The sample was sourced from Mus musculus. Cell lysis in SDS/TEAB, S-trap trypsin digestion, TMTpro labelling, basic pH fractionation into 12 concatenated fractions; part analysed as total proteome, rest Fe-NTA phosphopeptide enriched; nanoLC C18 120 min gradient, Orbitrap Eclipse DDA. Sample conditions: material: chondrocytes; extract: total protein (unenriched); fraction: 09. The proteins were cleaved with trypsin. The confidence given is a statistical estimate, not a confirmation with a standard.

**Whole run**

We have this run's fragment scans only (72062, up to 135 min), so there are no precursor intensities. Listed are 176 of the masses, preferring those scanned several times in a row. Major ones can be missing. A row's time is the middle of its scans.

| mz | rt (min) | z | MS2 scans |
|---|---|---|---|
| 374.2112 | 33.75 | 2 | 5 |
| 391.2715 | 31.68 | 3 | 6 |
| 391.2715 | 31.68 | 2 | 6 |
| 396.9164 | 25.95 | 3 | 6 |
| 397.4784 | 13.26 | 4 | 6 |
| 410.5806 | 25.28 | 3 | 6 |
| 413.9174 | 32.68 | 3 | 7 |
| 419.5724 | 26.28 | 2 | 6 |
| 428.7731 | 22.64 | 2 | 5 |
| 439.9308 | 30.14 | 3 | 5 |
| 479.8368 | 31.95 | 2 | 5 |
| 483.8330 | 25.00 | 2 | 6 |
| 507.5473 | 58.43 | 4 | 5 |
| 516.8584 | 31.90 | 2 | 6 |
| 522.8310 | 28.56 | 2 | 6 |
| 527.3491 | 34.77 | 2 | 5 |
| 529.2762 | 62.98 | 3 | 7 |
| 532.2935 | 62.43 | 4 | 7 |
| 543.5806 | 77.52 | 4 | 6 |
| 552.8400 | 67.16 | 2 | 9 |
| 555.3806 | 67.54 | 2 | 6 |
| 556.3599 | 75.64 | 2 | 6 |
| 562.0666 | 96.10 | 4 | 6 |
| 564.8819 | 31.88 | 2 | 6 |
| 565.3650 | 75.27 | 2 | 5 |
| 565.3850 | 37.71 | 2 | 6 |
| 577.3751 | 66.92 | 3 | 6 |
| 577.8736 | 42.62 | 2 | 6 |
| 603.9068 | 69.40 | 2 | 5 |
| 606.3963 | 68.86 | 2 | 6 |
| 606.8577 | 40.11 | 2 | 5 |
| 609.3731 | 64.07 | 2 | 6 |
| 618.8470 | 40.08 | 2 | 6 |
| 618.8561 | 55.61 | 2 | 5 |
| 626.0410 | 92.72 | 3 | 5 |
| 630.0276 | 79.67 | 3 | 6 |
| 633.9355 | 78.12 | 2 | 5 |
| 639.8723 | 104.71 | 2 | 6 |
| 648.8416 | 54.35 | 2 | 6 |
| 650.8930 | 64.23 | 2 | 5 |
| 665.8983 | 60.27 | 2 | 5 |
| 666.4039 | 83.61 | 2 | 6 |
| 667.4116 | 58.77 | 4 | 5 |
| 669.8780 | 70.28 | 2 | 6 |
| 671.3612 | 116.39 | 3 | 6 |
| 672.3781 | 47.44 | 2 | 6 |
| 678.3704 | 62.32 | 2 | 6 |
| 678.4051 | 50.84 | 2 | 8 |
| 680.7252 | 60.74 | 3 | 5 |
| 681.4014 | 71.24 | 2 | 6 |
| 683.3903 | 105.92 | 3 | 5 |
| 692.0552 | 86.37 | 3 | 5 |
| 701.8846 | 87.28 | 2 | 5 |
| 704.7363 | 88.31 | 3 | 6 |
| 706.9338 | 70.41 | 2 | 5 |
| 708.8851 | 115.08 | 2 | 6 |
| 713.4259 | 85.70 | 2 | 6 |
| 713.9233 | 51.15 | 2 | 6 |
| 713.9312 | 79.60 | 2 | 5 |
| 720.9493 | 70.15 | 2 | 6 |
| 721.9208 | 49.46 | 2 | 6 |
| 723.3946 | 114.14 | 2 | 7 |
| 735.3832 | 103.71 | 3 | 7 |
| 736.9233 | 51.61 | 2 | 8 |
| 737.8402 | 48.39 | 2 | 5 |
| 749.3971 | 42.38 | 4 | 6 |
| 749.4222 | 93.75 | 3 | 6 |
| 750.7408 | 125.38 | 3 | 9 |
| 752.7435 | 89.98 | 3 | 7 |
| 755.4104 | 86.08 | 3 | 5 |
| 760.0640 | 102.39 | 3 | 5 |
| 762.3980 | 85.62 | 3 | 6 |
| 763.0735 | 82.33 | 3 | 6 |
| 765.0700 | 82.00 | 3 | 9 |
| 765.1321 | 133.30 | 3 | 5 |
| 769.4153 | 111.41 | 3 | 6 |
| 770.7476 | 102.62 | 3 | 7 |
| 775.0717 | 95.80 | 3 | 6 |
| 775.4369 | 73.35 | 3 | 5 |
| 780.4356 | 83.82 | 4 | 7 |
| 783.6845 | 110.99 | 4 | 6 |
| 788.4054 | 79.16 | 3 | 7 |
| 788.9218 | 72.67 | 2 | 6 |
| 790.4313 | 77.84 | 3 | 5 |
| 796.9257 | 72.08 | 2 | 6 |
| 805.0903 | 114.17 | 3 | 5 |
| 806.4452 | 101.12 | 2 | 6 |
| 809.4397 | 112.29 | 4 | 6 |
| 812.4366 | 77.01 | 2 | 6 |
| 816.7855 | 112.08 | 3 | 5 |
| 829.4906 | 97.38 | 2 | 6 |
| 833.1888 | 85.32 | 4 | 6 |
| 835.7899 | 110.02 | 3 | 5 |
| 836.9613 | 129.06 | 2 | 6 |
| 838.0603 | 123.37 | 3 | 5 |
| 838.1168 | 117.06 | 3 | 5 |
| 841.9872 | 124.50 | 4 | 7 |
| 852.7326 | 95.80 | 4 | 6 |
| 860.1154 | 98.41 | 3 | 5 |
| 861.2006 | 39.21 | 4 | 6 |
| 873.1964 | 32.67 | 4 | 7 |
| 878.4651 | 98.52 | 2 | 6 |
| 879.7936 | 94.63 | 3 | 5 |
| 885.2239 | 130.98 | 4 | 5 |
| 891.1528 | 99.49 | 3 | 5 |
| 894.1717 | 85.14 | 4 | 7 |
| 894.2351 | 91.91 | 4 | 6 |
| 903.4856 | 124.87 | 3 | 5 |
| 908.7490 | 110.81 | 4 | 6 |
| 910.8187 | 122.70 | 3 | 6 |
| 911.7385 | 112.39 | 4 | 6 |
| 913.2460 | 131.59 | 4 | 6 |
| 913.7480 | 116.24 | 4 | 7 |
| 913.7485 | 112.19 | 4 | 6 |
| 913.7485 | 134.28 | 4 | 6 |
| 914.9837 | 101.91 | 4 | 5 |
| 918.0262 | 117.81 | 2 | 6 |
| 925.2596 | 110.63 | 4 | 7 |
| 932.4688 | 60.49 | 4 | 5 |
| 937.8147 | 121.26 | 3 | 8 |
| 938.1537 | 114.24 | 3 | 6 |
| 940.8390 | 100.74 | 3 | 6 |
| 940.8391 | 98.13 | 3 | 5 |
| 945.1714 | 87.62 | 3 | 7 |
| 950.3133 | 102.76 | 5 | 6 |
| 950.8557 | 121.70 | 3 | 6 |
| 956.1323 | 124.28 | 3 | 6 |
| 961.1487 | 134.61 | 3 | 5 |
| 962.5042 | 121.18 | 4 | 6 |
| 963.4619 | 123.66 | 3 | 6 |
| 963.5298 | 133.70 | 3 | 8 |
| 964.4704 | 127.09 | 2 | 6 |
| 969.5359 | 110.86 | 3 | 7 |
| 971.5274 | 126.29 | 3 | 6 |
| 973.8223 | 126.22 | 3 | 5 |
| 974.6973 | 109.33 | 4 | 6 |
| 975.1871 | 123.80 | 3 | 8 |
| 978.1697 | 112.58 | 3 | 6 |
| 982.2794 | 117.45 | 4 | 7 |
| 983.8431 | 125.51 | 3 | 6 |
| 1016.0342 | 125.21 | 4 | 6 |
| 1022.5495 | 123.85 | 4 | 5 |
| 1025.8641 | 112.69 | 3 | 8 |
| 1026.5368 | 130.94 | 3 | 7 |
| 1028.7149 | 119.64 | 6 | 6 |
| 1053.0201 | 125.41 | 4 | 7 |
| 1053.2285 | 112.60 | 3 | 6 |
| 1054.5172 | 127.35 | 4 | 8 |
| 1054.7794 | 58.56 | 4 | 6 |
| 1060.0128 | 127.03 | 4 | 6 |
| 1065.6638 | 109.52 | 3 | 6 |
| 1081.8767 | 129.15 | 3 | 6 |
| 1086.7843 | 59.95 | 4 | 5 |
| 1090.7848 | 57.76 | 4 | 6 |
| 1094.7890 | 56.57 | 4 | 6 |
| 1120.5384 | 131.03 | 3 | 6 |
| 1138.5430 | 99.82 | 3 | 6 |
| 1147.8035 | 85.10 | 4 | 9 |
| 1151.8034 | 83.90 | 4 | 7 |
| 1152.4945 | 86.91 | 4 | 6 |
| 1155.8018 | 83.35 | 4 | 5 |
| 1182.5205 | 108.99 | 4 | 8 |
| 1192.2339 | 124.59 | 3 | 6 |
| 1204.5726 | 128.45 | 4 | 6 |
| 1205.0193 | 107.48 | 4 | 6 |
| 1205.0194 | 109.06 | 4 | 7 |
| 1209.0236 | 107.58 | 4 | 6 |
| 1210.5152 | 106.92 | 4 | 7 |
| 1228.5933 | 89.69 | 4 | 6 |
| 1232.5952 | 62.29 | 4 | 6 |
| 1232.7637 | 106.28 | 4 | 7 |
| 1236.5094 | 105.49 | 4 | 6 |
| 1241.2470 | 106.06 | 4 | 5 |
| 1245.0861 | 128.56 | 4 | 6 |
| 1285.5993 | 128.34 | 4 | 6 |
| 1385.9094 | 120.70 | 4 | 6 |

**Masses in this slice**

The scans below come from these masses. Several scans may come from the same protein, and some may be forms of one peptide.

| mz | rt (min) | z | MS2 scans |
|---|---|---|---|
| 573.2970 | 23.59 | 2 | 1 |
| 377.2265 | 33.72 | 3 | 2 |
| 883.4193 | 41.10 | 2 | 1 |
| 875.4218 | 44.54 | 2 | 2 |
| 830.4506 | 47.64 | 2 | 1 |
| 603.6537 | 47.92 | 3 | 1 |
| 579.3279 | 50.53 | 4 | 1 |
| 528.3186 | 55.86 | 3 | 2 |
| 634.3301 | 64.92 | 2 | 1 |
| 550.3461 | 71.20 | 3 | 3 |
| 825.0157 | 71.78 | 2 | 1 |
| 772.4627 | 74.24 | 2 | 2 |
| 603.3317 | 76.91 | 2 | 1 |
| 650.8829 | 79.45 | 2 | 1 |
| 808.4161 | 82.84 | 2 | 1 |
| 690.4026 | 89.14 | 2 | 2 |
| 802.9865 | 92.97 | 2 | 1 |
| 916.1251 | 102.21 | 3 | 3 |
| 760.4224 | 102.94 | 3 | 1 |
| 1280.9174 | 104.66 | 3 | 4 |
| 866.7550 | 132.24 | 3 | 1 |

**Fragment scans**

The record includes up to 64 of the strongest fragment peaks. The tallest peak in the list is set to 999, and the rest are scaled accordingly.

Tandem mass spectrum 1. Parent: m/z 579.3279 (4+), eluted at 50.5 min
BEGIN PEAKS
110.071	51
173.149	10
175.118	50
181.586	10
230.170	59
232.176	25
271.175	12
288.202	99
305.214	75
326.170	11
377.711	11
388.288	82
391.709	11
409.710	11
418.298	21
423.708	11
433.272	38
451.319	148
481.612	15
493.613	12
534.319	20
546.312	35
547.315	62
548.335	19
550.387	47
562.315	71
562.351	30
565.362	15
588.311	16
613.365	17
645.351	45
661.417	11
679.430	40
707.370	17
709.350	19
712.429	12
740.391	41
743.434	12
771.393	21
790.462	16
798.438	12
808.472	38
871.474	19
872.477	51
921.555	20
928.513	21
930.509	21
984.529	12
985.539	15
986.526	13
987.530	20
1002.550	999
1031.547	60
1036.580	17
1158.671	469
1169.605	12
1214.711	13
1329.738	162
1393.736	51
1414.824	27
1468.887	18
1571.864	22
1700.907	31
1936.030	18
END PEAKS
Explained peaks: 451.319 = y1 +K[TMTpro]; 550.387 = y2 +V; 679.430 = y3 +E; 808.472 = y4 +E; 921.555 = y5 +L; 1036.580 = y6 +D; 1468.887 = y7 +K[TMTpro]; 433.272 = b1 +[TMTpro]-Q; 562.315 = b2 +E; 709.350 = b3 +M[Oxidation]; 423.708 = b4(2+) +H; 1393.736 = b6 +K[TMTpro]D; 661.417 = y3-H2O; 790.462 = y4-H2O; 645.351 = b3-CH4SO; 1214.711 = b5-CH4SO; 1329.738 = b6-CH4SO; 1571.864 = b8-CH4SO; 1700.907 = b9-CH4SO; 534.319 = a2; 110.071 = imm. H; 305.214 = cleaved tag
Candidate peptides:
1) [TMTpro]-QEM[Oxidation]HK[TMTpro]DLEEVK[TMTpro] (99%)
From: Apolipoprotein A-I (APOA1, P15497, Bos taurus), a common contaminant

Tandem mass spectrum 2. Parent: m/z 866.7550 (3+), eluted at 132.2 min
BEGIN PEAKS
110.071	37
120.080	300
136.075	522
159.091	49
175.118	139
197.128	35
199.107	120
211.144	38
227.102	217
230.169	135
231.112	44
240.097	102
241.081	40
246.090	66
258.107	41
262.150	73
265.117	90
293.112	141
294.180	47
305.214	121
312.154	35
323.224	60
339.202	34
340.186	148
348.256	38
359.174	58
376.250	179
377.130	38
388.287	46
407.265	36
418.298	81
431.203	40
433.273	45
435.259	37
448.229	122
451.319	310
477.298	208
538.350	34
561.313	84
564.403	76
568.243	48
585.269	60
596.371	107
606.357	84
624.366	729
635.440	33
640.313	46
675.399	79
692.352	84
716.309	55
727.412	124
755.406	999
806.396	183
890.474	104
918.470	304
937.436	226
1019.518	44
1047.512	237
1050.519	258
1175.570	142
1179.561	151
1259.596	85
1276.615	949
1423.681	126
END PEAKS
Explained peaks: 175.118 = y1 +R; 262.150 = y2 +S; 448.229 = y3 +W; 561.313 = y4 +L; 692.352 = y5 +M; 806.396 = y6 +N; 937.436 = y7 +M; 1050.519 = y8 +L; 1179.561 = y9 +E; 1276.615 = y10 +P; 1423.681 = y11 +F; 376.250 = b1 +[TMTpro]-A; 477.298 = b2 +T; 624.366 = b3 +F; 755.406 = b4 +M; 918.470 = b5 +Y; 1047.512 = b6 +E; 1175.570 = b7 +Q; 431.203 = y3-NH3; 1259.596 = y10-NH3; 606.357 = b3-H2O; 348.256 = a1; 596.371 = a3; 727.412 = a4; 890.474 = a5; 1019.518 = a6; 199.107 = internal-PE-CO; 227.102 = internal-PE; 240.097 = internal-EQ-H2O; 246.090 = internal-MN; 258.107 = internal-EQ; 265.117 = internal-YE-CO; 293.112 = internal-YE; 340.186 = internal-PEL; 359.174 = internal-LMN; 377.130 = internal-MNM; 568.243 = internal-YEQF; 585.269 = internal-PELMN; 716.309 = internal-PELMNM; 120.080 = imm. F; 136.075 = imm. Y; 159.091 = imm. W; 305.214 = cleaved tag
Candidate peptides:
1) [TMTpro]-ATFMYEQFPELMNMLWSR (99%)
From: Clathrin interactor 1 (Clint1, Q99KN9)

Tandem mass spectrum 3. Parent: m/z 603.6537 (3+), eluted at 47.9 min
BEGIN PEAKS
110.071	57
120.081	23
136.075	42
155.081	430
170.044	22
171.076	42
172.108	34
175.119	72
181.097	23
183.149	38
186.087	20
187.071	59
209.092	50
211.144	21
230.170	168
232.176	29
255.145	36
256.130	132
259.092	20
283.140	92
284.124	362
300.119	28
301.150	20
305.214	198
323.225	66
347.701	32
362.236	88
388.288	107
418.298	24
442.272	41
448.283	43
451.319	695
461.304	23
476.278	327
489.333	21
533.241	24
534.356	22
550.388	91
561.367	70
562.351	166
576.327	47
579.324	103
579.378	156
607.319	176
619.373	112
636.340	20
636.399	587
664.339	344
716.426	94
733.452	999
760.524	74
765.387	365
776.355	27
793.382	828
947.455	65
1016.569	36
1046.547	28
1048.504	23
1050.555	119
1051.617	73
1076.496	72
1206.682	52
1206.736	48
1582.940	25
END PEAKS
Explained peaks: 451.319 = y1 +K[TMTpro]; 579.378 = y2 +Q; 636.399 = y3 +G; 733.452 = y4 +P; 1016.569 = y7 +PGE; 362.236 = b1 +[TMTpro]-G; 476.278 = b2 +N; 607.319 = b3 +M; 664.339 = b4 +G; 793.382 = b5 +E; 947.455 = b7 +PG; 1076.496 = b8 +E; 561.367 = y2-H2O; 562.351 = y2-NH3; 619.373 = y3-NH3; 716.426 = y4-NH3; 776.355 = b5-NH3; 448.283 = a2; 579.324 = a3; 636.340 = a4; 765.387 = a5; 1048.504 = a8; 155.081 = internal-PG; 186.087 = internal-GQ; 187.071 = internal-GE; 283.140 = internal-PGQ; 284.124 = internal-GEP; 305.214 = cleaved tag
Candidate peptides:
1) [TMTpro]-GNMGEPGEPGQK[TMTpro] (99%)
From: Collagen alpha-2(VI) chain (Col6a2, Q02788)

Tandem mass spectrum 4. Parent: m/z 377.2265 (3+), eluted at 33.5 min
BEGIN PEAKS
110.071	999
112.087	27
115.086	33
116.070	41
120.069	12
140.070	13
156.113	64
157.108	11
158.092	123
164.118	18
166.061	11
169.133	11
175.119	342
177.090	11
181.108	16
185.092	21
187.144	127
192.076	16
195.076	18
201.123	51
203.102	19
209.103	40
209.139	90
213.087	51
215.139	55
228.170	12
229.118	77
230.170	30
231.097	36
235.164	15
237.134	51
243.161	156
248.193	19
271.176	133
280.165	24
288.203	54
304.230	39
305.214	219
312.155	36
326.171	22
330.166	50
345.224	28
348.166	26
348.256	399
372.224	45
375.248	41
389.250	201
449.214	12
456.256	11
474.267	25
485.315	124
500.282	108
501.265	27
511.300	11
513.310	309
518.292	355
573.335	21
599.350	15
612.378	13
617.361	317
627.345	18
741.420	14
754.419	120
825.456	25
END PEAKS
Explained peaks: 175.119 = y1 +R; 288.203 = y2 +L; 389.250 = y3 +T; 518.292 = y4 +E; 617.361 = y5 +V; 754.419 = y6 +H; 513.310 = b2 +[TMTpro]-AH; 612.378 = b3 +V; 741.420 = b4 +E; 157.108 = y1-H2O; 158.092 = y1-NH3; 271.176 = y2-NH3; 372.224 = y3-NH3; 500.282 = y4-H2O; 501.265 = y4-NH3; 599.350 = y5-H2O; 348.256 = a1; 485.315 = a2; 187.144 = internal-TL-CO; 201.123 = internal-VE-CO; 203.102 = internal-ET-CO; 209.139 = internal-HV-CO; 213.087 = internal-ET-H2O; 215.139 = internal-TL; 229.118 = internal-VE; 231.097 = internal-ET; 237.134 = internal-HV; 312.155 = internal-VET-H2O; 330.166 = internal-VET; 110.071 = imm. H; 112.087 = imm. R-NH3; 305.214 = cleaved tag
Candidate peptides:
1) [TMTpro]-AHVETLR (99%)
From: Apolipoprotein A-I (APOA1, P15497, Bos taurus), a common contaminant

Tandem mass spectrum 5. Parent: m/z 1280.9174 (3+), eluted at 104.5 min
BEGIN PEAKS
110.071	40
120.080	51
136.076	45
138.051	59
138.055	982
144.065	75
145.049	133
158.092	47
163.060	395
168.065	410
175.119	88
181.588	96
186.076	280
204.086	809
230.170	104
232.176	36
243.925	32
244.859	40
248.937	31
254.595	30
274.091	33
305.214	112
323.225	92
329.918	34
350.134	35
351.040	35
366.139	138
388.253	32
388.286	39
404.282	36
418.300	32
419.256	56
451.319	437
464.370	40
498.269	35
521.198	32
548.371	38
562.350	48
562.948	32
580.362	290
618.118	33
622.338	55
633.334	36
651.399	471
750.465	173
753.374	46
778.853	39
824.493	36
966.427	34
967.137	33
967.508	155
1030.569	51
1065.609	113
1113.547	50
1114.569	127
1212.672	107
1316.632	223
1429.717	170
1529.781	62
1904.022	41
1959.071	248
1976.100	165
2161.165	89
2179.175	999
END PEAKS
Explained peaks: 451.319 = y1 +K[TMTpro]; 580.362 = y2 +E; 651.399 = y3 +A; 750.465 = y4 +V; 1065.609 = y7 +SDL; 1212.672 = y8 +F; 419.256 = b1 +[TMTpro]-N; 1113.547 = b7; 562.350 = y2-H2O; 633.334 = b3-H2O; 138.055 = ox HexNAc fragment; 144.065 = ox HexNAc fragment; 168.065 = ox HexNAc-2H2O; 186.076 = ox HexNAc-H2O; 204.086 = ox HexNAc; 366.139 = ox HexHexNAc; 1976.100 = Y0; 2179.175 = Y1; 350.134 = internal-FSD; 120.080 = imm. F; 305.214 = cleaved tag
Candidate peptides:
1) [TMTpro]-N[Glycan:HexNAc2Hex9]MTLFSDLVAEK[TMTpro] (90%)
From: Collagen alpha-2(VI) chain (Col6a2, Q02788)

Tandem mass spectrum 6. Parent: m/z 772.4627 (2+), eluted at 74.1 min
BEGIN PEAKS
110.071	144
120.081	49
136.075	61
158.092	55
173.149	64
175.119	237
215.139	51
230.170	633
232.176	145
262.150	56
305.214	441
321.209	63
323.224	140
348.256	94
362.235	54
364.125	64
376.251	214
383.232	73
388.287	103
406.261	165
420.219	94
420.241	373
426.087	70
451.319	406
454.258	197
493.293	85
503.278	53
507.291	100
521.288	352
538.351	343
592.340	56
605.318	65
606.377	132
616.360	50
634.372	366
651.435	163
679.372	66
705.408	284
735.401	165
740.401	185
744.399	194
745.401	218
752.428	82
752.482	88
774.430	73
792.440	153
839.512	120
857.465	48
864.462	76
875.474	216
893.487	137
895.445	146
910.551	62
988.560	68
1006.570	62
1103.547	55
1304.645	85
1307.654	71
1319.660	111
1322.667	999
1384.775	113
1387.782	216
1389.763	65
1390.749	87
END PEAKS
Explained peaks: 451.319 = y1 +K[TMTpro]; 538.351 = y2 +S; 651.435 = y3 +L; 752.482 = y4 +T; 839.512 = y5 +S; 910.551 = y6 +A; 420.241 = b1 +[TMTpro]-D; 521.288 = b2 +T; 634.372 = b3 +L; 705.408 = b4 +A; 792.440 = b5 +S; 893.487 = b6 +T; 1006.570 = b7 +L; 503.278 = b2-H2O; 616.360 = b3-H2O; 774.430 = b5-H2O; 875.474 = b6-H2O; 988.560 = b7-H2O; 493.293 = a2; 606.377 = a3; 305.214 = cleaved tag
Candidate peptides:
1) [TMTpro]-DTLASTLSK[TMTpro] (99%)
From: Apolipoprotein A-I (APOA1, P15497, Bos taurus), a common contaminant

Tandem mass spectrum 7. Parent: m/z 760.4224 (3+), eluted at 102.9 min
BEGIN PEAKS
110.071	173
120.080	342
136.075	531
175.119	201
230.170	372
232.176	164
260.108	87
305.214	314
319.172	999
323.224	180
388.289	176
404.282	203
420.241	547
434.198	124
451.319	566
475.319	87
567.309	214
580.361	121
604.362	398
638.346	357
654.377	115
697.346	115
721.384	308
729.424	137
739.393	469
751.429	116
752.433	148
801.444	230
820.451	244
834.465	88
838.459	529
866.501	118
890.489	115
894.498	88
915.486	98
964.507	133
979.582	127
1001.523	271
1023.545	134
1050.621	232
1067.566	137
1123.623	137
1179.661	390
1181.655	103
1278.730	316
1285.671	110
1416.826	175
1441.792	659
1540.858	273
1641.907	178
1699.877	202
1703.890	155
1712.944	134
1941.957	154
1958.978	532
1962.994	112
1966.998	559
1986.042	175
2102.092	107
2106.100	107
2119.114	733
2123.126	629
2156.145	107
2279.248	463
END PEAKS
Explained peaks: 175.119 = y1 +R; 319.172 = y3 +SG; 434.198 = y4 +D; 866.501 = y5 +K[TMTpro]; 979.582 = y6 +I; 1050.621 = y7 +A; 1179.661 = y8 +E; 1278.730 = y9 +V; 1441.792 = y10 +Y; 1540.858 = y11 +V; 1641.907 = y12 +T; 1712.944 = y13 +A; 420.241 = b1 +[TMTpro]-D; 567.309 = b2 +F; 638.346 = b3 +A; 739.393 = b4 +T; 838.459 = b5 +V; 1001.523 = b6 +Y; 721.384 = b4-H2O; 820.451 = b5-H2O; 2279.248 = precursor; 120.080 = imm. F; 136.075 = imm. Y; 305.214 = cleaved tag
Candidate peptides:
1) [TMTpro]-DFATVYVEAIK[TMTpro]DSGR (99%)
From: Apolipoprotein A-I (APOA1, P15497, Bos taurus), a common contaminant

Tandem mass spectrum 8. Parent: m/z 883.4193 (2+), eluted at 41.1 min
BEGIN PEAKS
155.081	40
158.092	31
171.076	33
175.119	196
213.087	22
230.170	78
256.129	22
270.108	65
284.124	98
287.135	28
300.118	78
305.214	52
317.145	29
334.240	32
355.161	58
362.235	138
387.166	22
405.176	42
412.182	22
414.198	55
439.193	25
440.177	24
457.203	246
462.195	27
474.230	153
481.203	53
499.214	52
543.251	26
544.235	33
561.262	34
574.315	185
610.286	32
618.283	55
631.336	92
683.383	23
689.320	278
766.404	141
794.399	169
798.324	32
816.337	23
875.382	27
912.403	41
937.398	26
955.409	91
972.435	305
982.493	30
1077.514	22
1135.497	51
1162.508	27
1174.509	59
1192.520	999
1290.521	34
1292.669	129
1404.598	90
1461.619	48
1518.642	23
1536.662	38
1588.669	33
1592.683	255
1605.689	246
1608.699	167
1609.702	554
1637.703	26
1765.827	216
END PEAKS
Explained peaks: 175.119 = y1 +R; 474.230 = y4 +P[Oxidation]GE; 561.262 = y5 +S; 618.283 = y6 +G; 689.320 = y7 +A; 875.382 = y9 +GE; 972.435 = y10 +P; 1135.497 = y11 +Y; 1192.520 = y12 +G; 1404.598 = y14 +PD; 362.235 = b1 +[TMTpro]-G; 574.315 = b3 +PD; 631.336 = b4 +G; 794.399 = b5 +Y; 1077.514 = b8 +PGE; 158.092 = y1-NH3; 287.135 = y2-NH3; 457.203 = y4-NH3; 543.251 = y5-H2O; 544.235 = y5-NH3; 955.409 = y10-NH3; 1174.509 = y12-H2O; 1290.521 = y13-NH3; 334.240 = a1; 766.404 = a5; 1765.827 = precursor; 155.081 = internal-PG; 171.076 = internal-P[Oxidation]G; 213.087 = internal-PD; 270.108 = internal-PDG; 284.124 = internal-PGE; 300.118 = internal-P[Oxidation]GE; 355.161 = internal-PGEA; 412.182 = internal-PGEAG; 499.214 = internal-PGEAGS; 305.214 = cleaved tag
Candidate peptides:
1) [TMTpro]-GPDGYPGEAGSP[Oxidation]GER (75%)
From: Collagen alpha-2(VI) chain (Col6a2, Q02788), if the peptide is right

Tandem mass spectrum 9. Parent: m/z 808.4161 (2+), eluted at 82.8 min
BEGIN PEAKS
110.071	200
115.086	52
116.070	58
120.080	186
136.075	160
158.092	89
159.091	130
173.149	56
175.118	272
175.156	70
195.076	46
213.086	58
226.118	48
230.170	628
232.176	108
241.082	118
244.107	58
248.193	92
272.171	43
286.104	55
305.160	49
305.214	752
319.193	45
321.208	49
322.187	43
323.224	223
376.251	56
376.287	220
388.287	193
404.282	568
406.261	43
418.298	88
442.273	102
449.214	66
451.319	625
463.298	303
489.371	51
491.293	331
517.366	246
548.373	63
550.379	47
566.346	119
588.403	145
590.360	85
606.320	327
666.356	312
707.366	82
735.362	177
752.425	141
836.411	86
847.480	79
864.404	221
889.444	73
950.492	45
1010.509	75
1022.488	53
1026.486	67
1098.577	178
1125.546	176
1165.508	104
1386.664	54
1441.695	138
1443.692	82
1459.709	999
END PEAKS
Explained peaks: 451.319 = y1 +K[TMTpro]; 566.346 = y2 +D; 752.425 = y3 +W; 1010.509 = y5 +EE; 1125.546 = y6 +D; 491.293 = b1 +[TMTpro]-W; 606.320 = b2 +D; 735.362 = b3 +E; 864.404 = b4 +E; 1165.508 = b6 +WD; 463.298 = a1; 707.366 = a3; 836.411 = a4; 159.091 = imm. W; 305.214 = cleaved tag
Candidate peptides:
1) [TMTpro]-WDEEWDK[TMTpro] (99%)
From: Clathrin interactor 1 (Clint1, Q99KN9)

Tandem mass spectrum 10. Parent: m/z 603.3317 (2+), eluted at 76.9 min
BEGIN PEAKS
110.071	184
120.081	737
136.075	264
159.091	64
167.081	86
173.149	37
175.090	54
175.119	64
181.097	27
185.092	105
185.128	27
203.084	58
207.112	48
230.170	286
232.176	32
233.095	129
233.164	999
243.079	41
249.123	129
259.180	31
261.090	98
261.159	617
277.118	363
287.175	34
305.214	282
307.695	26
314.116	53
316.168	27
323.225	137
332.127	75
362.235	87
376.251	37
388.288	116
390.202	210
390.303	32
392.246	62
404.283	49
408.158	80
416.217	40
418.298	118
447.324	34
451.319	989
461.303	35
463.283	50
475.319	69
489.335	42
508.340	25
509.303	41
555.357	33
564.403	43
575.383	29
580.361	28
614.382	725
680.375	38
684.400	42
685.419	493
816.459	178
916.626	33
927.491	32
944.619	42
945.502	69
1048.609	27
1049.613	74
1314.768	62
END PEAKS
Explained peaks: 451.319 = y1 +K[TMTpro]; 614.382 = y2 +Y; 685.419 = y3 +A; 816.459 = y4 +M; 945.502 = y5 +E; 261.159 = b2 +LF; 390.202 = b3 +E; 927.491 = y5-H2O; 233.164 = a2; 175.090 = internal-MA-CO; 203.084 = internal-MA; 233.095 = internal-EM-CO; 243.079 = internal-EM-H2O; 249.123 = internal-FE-CO; 261.090 = internal-EM; 277.118 = internal-FE; 314.116 = internal-EMA-H2O; 332.127 = internal-EMA; 408.158 = internal-FEM; 120.081 = imm. F; 136.075 = imm. Y; 305.214 = cleaved tag
Candidate peptides:
1) LFEMAYK[TMTpro] (98%)
From: Stress-70 protein, mitochondrial (Hspa9, P38647)

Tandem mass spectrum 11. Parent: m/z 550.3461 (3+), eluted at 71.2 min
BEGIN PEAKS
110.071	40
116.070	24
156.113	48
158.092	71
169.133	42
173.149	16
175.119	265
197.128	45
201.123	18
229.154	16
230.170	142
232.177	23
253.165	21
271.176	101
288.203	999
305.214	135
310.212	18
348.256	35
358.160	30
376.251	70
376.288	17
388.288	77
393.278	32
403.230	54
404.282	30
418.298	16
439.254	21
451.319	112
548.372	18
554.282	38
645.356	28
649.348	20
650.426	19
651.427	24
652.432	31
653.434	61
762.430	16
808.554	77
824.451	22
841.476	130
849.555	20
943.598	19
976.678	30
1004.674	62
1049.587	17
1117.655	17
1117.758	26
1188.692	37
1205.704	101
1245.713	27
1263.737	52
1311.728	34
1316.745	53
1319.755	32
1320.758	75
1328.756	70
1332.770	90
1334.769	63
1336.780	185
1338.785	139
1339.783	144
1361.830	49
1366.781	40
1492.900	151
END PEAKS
Explained peaks: 175.119 = y1 +R; 288.203 = y2 +L; 403.230 = y3 +D; 645.356 = y5 +LE; 841.476 = y7 +PV; 376.251 = b1 +[TMTpro]-A; 808.554 = b2 +K[TMTpro]; 1004.674 = b4 +PV; 1117.758 = b5 +L; 1361.830 = b7 +ED; 158.092 = y1-NH3; 271.176 = y2-NH3; 824.451 = y7-NH3; 348.256 = a1; 976.678 = a4; 169.133 = internal-PV-CO; 197.128 = internal-PV; 310.212 = internal-PVL; 358.160 = internal-LED; 439.254 = internal-PVLE; 554.282 = internal-PVLED; 305.214 = cleaved tag
Candidate peptides:
1) [TMTpro]-AK[TMTpro]PVLEDLR (99%)
From: Apolipoprotein A-I (APOA1, P15497, Bos taurus), a common contaminant

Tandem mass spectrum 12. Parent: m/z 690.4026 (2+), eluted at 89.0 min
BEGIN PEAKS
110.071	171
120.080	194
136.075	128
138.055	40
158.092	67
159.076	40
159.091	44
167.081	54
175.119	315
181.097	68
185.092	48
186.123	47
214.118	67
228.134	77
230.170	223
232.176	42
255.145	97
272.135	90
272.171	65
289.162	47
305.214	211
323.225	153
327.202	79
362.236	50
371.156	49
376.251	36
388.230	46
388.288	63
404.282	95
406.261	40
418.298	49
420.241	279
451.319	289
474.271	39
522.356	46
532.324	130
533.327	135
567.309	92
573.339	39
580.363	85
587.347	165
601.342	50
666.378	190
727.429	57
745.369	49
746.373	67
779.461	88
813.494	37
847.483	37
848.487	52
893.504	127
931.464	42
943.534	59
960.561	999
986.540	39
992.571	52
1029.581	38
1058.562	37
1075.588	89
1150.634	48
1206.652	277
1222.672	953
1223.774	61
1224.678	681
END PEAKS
Explained peaks: 175.119 = y1 +R; 289.162 = y2 +N; 388.230 = y3 +V; 601.342 = y5 +NV; 813.494 = y7 +VI; 960.561 = y8 +F; 420.241 = b1 +[TMTpro]-N[Deamidated]; 567.309 = b2 +F; 666.378 = b3 +V; 779.461 = b4 +I; 893.504 = b5 +N; 992.571 = b6 +V; 158.092 = y1-NH3; 272.135 = y2-NH3; 943.534 = y8-NH3; 327.202 = internal-VIN; 474.271 = internal-FVIN; 120.080 = imm. F; 305.214 = cleaved tag
Candidate peptides:
1) [TMTpro]-N[Deamidated]FVINVVNR (99%)
From: Collagen alpha-2(VI) chain (Col6a2, Q02788)

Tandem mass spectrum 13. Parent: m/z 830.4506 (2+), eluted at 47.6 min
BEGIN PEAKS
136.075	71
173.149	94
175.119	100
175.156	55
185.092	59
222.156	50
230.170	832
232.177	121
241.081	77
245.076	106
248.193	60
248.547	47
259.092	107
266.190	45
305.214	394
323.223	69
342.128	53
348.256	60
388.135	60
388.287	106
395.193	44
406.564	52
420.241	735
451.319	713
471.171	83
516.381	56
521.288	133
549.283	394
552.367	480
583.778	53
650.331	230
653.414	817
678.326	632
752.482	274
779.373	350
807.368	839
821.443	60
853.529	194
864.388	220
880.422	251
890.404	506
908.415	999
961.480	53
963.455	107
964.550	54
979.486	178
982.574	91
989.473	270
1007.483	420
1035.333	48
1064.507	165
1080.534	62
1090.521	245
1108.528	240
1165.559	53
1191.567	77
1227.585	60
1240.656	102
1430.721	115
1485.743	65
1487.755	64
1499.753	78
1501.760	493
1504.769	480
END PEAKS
Explained peaks: 451.319 = y1 +K[TMTpro]; 552.367 = y2 +T; 653.414 = y3 +T; 752.482 = y4 +V; 853.529 = y5 +T; 982.574 = y6 +E; 1240.656 = y8 +EE; 420.241 = b1 +[TMTpro]-D; 549.283 = b2 +E; 678.326 = b3 +E; 807.368 = b4 +E; 908.415 = b5 +T; 1007.483 = b6 +V; 1108.528 = b7 +T; 890.404 = b5-H2O; 989.473 = b6-H2O; 1090.521 = b7-H2O; 1191.567 = b8-H2O; 521.288 = a2; 650.331 = a3; 779.373 = a4; 880.422 = a5; 979.486 = a6; 1080.534 = a7; 821.443 = precursor-H2O(2+); 241.081 = internal-EE-H2O; 259.092 = internal-EE; 388.135 = internal-EEE; 305.214 = cleaved tag
Candidate peptides:
1) [TMTpro]-DEEETVTTK[TMTpro] (99%)
From: Clathrin interactor 1 (Clint1, Q99KN9)

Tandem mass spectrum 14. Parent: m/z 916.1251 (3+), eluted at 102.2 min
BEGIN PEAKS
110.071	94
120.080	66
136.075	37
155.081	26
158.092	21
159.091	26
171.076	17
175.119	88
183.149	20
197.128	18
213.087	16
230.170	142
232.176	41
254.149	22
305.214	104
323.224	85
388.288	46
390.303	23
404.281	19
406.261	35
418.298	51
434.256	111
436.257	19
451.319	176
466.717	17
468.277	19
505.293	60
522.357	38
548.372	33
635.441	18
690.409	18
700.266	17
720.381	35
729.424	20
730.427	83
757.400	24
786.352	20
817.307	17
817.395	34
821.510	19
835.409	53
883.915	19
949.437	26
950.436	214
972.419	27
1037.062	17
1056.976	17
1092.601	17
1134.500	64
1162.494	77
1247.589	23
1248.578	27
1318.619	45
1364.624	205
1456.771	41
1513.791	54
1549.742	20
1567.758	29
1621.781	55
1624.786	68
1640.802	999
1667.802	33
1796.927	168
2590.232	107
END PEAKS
Explained peaks: 451.319 = y1 +K[TMTpro]; 522.357 = y2 +A; 635.441 = y3 +I; 1456.771 = y11; 1513.791 = y12 +G; 757.400 = y12(2+); 1796.927 = y14 +PW; 434.256 = b1 +[TMTpro]-E; 505.293 = b2 +A; 720.381 = b4 +TN; 835.409 = b5 +D; 950.436 = b6 +D; 817.395 = b5-H2O; 406.261 = a1; 159.091 = imm. W; 305.214 = cleaved tag
Candidate peptides:
1) [TMTpro]-EATNDDPWGPSGQLMGEIAK[TMTpro] with a sodium ion in place of a proton (+21.982 Da); the site is not settled (90%)
From: Clathrin interactor 1 (Clint1, Q99KN9)

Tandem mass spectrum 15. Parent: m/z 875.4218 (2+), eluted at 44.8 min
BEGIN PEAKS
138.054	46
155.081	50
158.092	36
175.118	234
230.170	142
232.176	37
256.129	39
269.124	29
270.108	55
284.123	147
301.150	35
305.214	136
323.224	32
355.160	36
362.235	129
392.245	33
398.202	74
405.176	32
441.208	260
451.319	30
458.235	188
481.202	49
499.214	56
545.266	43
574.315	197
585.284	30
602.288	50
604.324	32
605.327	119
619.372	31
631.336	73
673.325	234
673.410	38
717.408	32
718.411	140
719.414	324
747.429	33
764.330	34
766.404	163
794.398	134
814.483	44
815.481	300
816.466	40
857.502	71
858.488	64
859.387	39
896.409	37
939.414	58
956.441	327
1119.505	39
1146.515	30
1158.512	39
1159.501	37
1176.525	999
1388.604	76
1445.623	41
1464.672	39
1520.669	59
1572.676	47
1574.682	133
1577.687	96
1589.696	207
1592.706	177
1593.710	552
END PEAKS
Explained peaks: 175.118 = y1 +R; 458.235 = y4 +PGE; 545.266 = y5 +S; 602.288 = y6 +G; 673.325 = y7 +A; 859.387 = y9 +GE; 956.441 = y10 +P; 1119.505 = y11 +Y; 1176.525 = y12 +G; 1388.604 = y14 +PD; 362.235 = b1 +[TMTpro]-G; 574.315 = b3 +PD; 631.336 = b4 +G; 794.398 = b5 +Y; 158.092 = y1-NH3; 441.208 = y4-NH3; 939.414 = y10-NH3; 1158.512 = y12-H2O; 1159.501 = y12-NH3; 766.404 = a5; 155.081 = internal-PG; 270.108 = internal-PDG; 284.123 = internal-PGE; 355.160 = internal-PGEA; 499.214 = internal-PGEAGS; 305.214 = cleaved tag
Candidate peptides:
1) [TMTpro]-GPDGYPGEAGSPGER (99%)
From: Collagen alpha-2(VI) chain (Col6a2, Q02788)

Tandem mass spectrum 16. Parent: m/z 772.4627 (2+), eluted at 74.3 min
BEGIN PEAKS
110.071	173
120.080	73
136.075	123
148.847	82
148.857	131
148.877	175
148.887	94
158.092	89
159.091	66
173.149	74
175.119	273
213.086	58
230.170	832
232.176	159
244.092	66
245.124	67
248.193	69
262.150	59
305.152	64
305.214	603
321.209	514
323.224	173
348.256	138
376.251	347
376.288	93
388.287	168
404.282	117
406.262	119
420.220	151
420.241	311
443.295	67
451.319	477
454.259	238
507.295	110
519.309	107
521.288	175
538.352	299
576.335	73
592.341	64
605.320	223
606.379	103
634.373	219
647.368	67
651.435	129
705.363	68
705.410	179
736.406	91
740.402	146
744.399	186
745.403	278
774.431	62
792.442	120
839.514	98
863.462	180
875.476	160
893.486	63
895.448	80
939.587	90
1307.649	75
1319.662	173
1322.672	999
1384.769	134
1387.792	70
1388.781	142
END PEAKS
The same precursor as scan 6 and at about the same time. Shared peaks include that scan's b3, b4, b5, b6, y1, y2, y3 and y5.
Explained peaks: 451.319 = y1 +K[TMTpro]; 538.352 = y2 +S; 651.435 = y3 +L; 839.514 = y5 +ST; 420.241 = b1 +[TMTpro]-D; 521.288 = b2 +T; 634.373 = b3 +L; 705.410 = b4 +A; 792.442 = b5 +S; 893.486 = b6 +T; 774.431 = b5-H2O; 875.476 = b6-H2O; 606.379 = a3; 305.214 = cleaved tag
Candidate peptides:
1) [TMTpro]-DTLASTLSK[TMTpro] (99%)
From: Apolipoprotein A-I (APOA1, P15497, Bos taurus), a common contaminant

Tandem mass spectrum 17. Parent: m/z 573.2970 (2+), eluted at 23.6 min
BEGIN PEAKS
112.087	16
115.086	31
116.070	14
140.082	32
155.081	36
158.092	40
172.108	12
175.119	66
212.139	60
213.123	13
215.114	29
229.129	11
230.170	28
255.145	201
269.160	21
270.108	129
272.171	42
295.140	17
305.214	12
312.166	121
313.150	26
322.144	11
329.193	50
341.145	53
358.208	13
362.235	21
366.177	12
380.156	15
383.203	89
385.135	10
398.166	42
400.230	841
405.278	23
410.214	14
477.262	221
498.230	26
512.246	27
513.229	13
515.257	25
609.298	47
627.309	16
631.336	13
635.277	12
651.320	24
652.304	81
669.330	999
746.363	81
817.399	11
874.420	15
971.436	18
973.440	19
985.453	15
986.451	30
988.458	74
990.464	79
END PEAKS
Explained peaks: 175.119 = y1 +R; 272.171 = y2 +P; 329.193 = y3 +G; 400.230 = y4 +A; 515.257 = y5 +D; 669.330 = y7 +PG; 362.235 = b1 +[TMTpro]-G; 477.262 = b2 +D; 631.336 = b4 +PG; 746.363 = b5 +D; 817.399 = b6 +A; 874.420 = b7 +G; 158.092 = y1-NH3; 255.145 = y2-NH3; 312.166 = y3-NH3; 383.203 = y4-NH3; 498.230 = y5-NH3; 651.320 = y7-H2O; 652.304 = y7-NH3; 155.081 = internal-PG; 270.108 = internal-DPG; 341.145 = internal-PGDA; 385.135 = internal-DPGD; 398.166 = internal-PGDAG; 112.087 = imm. R-NH3; 305.214 = cleaved tag
Candidate peptides:
1) [TMTpro]-GDPGDAGPR (99%)
From: Collagen alpha-2(VI) chain (Col6a2, Q02788)

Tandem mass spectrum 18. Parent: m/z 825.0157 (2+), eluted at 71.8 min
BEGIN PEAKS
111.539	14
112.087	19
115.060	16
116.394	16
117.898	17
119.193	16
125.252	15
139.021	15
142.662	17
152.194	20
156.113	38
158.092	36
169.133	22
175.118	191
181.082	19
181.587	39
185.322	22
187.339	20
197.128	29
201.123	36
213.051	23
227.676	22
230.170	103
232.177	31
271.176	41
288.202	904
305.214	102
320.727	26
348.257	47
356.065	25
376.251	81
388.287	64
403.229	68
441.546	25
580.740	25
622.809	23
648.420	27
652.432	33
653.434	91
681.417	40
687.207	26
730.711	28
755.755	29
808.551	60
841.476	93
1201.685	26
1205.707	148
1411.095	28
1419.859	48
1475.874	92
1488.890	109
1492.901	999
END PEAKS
Same neutral mass as scan 11, at another charge. Recurring here: scan 11's b1, b2, y1, y2, y3 and y7.
Explained peaks: 175.118 = y1 +R; 288.202 = y2 +L; 403.229 = y3 +D; 841.476 = y7; 376.251 = b1 +[TMTpro]-A; 808.551 = b2 +K[TMTpro]; 681.417 = b7(2+); 158.092 = y1-NH3; 271.176 = y2-NH3; 348.257 = a1; 112.087 = imm. R-NH3; 305.214 = cleaved tag
Candidate peptides:
1) [TMTpro]-AK[TMTpro]PVLEDLR (95%)
From: Apolipoprotein A-I (APOA1, P15497, Bos taurus), a common contaminant

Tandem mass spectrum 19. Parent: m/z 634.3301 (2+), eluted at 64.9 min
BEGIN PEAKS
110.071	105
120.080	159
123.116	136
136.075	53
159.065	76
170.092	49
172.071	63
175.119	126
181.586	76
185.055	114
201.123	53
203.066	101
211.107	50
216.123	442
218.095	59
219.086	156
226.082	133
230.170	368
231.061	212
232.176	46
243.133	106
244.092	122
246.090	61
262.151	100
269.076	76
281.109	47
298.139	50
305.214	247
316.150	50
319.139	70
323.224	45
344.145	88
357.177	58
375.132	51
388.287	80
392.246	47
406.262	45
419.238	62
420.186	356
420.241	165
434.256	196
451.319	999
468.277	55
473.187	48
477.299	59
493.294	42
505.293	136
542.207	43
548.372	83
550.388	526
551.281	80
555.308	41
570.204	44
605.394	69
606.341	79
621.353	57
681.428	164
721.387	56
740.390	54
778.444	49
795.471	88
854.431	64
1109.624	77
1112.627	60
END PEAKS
Explained peaks: 451.319 = y1 +K[TMTpro]; 550.388 = y2 +V; 681.428 = y3 +M; 795.471 = y4 +N; 231.061 = b2 +DD; 344.145 = b3 +I; 473.187 = b4 +E; 778.444 = y4-NH3; 570.204 = b5-NH3; 203.066 = a2; 316.150 = a3; 357.177 = internal-IEN; 375.132 = internal-ENM; 305.214 = cleaved tag
Candidate peptides:
1) DDIENMVK[TMTpro] (99%)
From: Stress-70 protein, mitochondrial (Hspa9, P38647)

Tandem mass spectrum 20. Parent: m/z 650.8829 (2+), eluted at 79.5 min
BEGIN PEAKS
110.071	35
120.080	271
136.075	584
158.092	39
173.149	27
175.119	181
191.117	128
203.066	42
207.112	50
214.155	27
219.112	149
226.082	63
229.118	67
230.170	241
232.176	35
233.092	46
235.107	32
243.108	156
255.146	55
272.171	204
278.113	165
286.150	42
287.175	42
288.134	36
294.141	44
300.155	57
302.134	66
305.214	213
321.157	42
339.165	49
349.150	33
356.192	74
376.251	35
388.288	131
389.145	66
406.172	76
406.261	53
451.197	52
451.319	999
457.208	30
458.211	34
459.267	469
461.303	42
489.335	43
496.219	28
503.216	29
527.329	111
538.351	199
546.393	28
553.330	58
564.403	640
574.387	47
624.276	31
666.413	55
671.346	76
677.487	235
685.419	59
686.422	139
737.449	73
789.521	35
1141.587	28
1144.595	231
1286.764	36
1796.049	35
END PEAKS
Explained peaks: 451.319 = y1 +K[TMTpro]; 564.403 = y2 +I; 677.487 = y3 +L; 219.112 = b2 +FA; 496.219 = b4 +YN; 624.276 = b5 +Q; 546.393 = y2-H2O; 191.117 = a2; 207.112 = internal-AY-CO; 235.107 = internal-AY; 243.108 = internal-NQ; 278.113 = internal-YN; 349.150 = internal-AYN; 356.192 = internal-NQL; 406.172 = internal-YNQ; 120.080 = imm. F; 136.075 = imm. Y; 305.214 = cleaved tag
Candidate peptides:
1) FAYNQLIK[TMTpro] (98%)
From: Collagen alpha-2(VI) chain (Col6a2, Q02788)

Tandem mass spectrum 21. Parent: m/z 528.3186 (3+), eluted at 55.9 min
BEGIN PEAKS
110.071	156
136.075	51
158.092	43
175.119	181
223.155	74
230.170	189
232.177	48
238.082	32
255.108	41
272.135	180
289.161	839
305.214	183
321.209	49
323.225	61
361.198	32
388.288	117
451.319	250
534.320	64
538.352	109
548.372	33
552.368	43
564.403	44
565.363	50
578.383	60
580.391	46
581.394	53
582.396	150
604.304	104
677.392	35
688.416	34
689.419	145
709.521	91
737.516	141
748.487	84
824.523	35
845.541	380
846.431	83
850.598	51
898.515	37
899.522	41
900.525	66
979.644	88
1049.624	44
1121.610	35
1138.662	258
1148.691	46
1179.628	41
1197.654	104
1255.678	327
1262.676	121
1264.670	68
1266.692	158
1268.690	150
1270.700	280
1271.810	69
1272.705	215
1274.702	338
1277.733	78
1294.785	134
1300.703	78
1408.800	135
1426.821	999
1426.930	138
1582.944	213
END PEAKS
Explained peaks: 175.119 = y1 +R; 289.161 = y2 +N; 604.304 = y5 +LSD; 846.431 = y7 +LE; 737.516 = b1 +[TMTpro]-K[TMTpro]; 850.598 = b2 +L; 979.644 = b3 +E; 1294.785 = b6 +LSD; 158.092 = y1-NH3; 272.135 = y2-NH3; 538.352 = b4-NH3(2+); 709.521 = a1; 1582.944 = precursor; 305.214 = cleaved tag
Candidate peptides:
1) [TMTpro]-K[TMTpro]LELSDNR (99%)
From: Acidic leucine-rich nuclear phosphoprotein 32 family member (Lamp-1, C5J3M1)

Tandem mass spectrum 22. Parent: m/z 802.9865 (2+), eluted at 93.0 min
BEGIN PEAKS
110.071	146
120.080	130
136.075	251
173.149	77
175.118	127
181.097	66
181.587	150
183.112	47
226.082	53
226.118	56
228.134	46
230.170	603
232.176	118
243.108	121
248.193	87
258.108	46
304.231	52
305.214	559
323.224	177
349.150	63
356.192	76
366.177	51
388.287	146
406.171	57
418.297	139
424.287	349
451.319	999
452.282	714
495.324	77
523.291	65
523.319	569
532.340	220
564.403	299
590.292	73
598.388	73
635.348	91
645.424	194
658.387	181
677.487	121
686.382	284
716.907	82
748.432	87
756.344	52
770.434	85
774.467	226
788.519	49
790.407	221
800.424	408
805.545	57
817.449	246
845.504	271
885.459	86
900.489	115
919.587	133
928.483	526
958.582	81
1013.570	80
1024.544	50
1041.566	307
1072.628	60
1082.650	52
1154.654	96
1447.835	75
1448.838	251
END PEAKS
Compared with scan 20, the neutral mass is about 304.21 Da heavier. Recurring here: that scan's y1, y2 and y3. Moved by the same mass: scan 20's b2 to 523.319, b4 to 800.424, b5 to 928.483.
Explained peaks: 451.319 = y1 +K[TMTpro]; 564.403 = y2 +I; 677.487 = y3 +L; 805.545 = y4 +Q; 919.587 = y5 +N; 1082.650 = y6 +Y; 452.282 = b1 +[TMTpro]-F; 523.319 = b2 +A; 686.382 = b3 +Y; 800.424 = b4 +N; 928.483 = b5 +Q; 1041.566 = b6 +L; 1154.654 = b7 +I; 788.519 = y4-NH3; 1024.544 = b6-NH3; 424.287 = a1; 495.324 = a2; 658.387 = a3; 900.489 = a5; 1013.570 = a6; 243.108 = internal-NQ; 349.150 = internal-AYN; 356.192 = internal-NQL; 406.171 = internal-YNQ; 120.080 = imm. F; 136.075 = imm. Y; 305.214 = cleaved tag
Candidate peptides:
1) [TMTpro]-FAYNQLIK[TMTpro] (99%)
From: Collagen alpha-2(VI) chain (Col6a2, Q02788)

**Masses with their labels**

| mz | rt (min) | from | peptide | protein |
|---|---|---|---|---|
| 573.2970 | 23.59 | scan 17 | [TMTpro]-GDPGDAGPR | Col6a2 |
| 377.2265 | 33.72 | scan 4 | [TMTpro]-AHVETLR | APOA1 of Bos taurus, a contaminant |
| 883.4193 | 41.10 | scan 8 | [TMTpro]-GPDGYPGEAGSP[Oxidation]GER (uncertain) | Col6a2, if the peptide is right |
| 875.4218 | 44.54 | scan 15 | [TMTpro]-GPDGYPGEAGSPGER | Col6a2 |
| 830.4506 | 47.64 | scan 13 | [TMTpro]-DEEETVTTK[TMTpro] | Clint1 |
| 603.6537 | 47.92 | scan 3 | [TMTpro]-GNMGEPGEPGQK[TMTpro] | Col6a2 |
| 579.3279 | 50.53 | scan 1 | [TMTpro]-QEM[Oxidation]HK[TMTpro]DLEEVK[TMTpro] | APOA1 of Bos taurus, a contaminant |
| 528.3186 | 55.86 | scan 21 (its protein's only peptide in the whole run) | [TMTpro]-K[TMTpro]LELSDNR | Lamp-1 (rests on one peptide) |
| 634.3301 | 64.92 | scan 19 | DDIENMVK[TMTpro] | Hspa9 |
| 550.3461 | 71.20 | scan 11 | [TMTpro]-AK[TMTpro]PVLEDLR | APOA1 of Bos taurus, a contaminant |
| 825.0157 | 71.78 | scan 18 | [TMTpro]-AK[TMTpro]PVLEDLR | APOA1 of Bos taurus, a contaminant |
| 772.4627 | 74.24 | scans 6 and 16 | [TMTpro]-DTLASTLSK[TMTpro] | APOA1 of Bos taurus, a contaminant |
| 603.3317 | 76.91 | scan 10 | LFEMAYK[TMTpro] | Hspa9 |
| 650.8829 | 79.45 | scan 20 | FAYNQLIK[TMTpro] | Col6a2 |
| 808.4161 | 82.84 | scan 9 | [TMTpro]-WDEEWDK[TMTpro] | Clint1 |
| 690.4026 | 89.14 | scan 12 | [TMTpro]-N[Deamidated]FVINVVNR | Col6a2 |
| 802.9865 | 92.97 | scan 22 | [TMTpro]-FAYNQLIK[TMTpro] | Col6a2 |
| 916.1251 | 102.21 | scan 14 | [TMTpro]-EATNDDPWGPSGQLMGEIAK[TMTpro] plus a sodium ion in place of a proton (+21.982 Da), site not determined | Clint1 |
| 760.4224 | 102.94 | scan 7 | [TMTpro]-DFATVYVEAIK[TMTpro]DSGR | APOA1 of Bos taurus, a contaminant |
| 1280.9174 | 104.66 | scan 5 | [TMTpro]-N[Glycan:HexNAc2Hex9]MTLFSDLVAEK[TMTpro] | Col6a2 |
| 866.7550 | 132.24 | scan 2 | [TMTpro]-ATFMYEQFPELMNMLWSR | Clint1 |

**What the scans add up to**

- Scans 1, 4, 6, 7, 11, 16 and 18: 5 peptides of Apolipoprotein A-I (APOA1, P15497, Bos taurus), a common contaminant. These scans cover residues 36-50, 74-82, 107-117, 177-183 and 229-237 of its 265 residues.
- Scans 2, 9, 13 and 14: 4 peptides of Clathrin interactor 1 (Clint1, Q99KN9). These scans cover residues 38-75, 192-198 and 260-268 of its 631 residues.
- Scans 3, 5, 12, 15, 17, 20 and 22: 6 peptides of Collagen alpha-2(VI) chain (Col6a2, Q02788). These scans cover residues 286-297, 367-381, 505-513, 651-659, 724-731 and 800-811 of its 1034 residues. Scan 8 may belong here too.
- Scans 10 and 19: 2 peptides of Stress-70 protein, mitochondrial (Hspa9, P38647). These scans cover residues 556-563 and 647-653 of its 679 residues.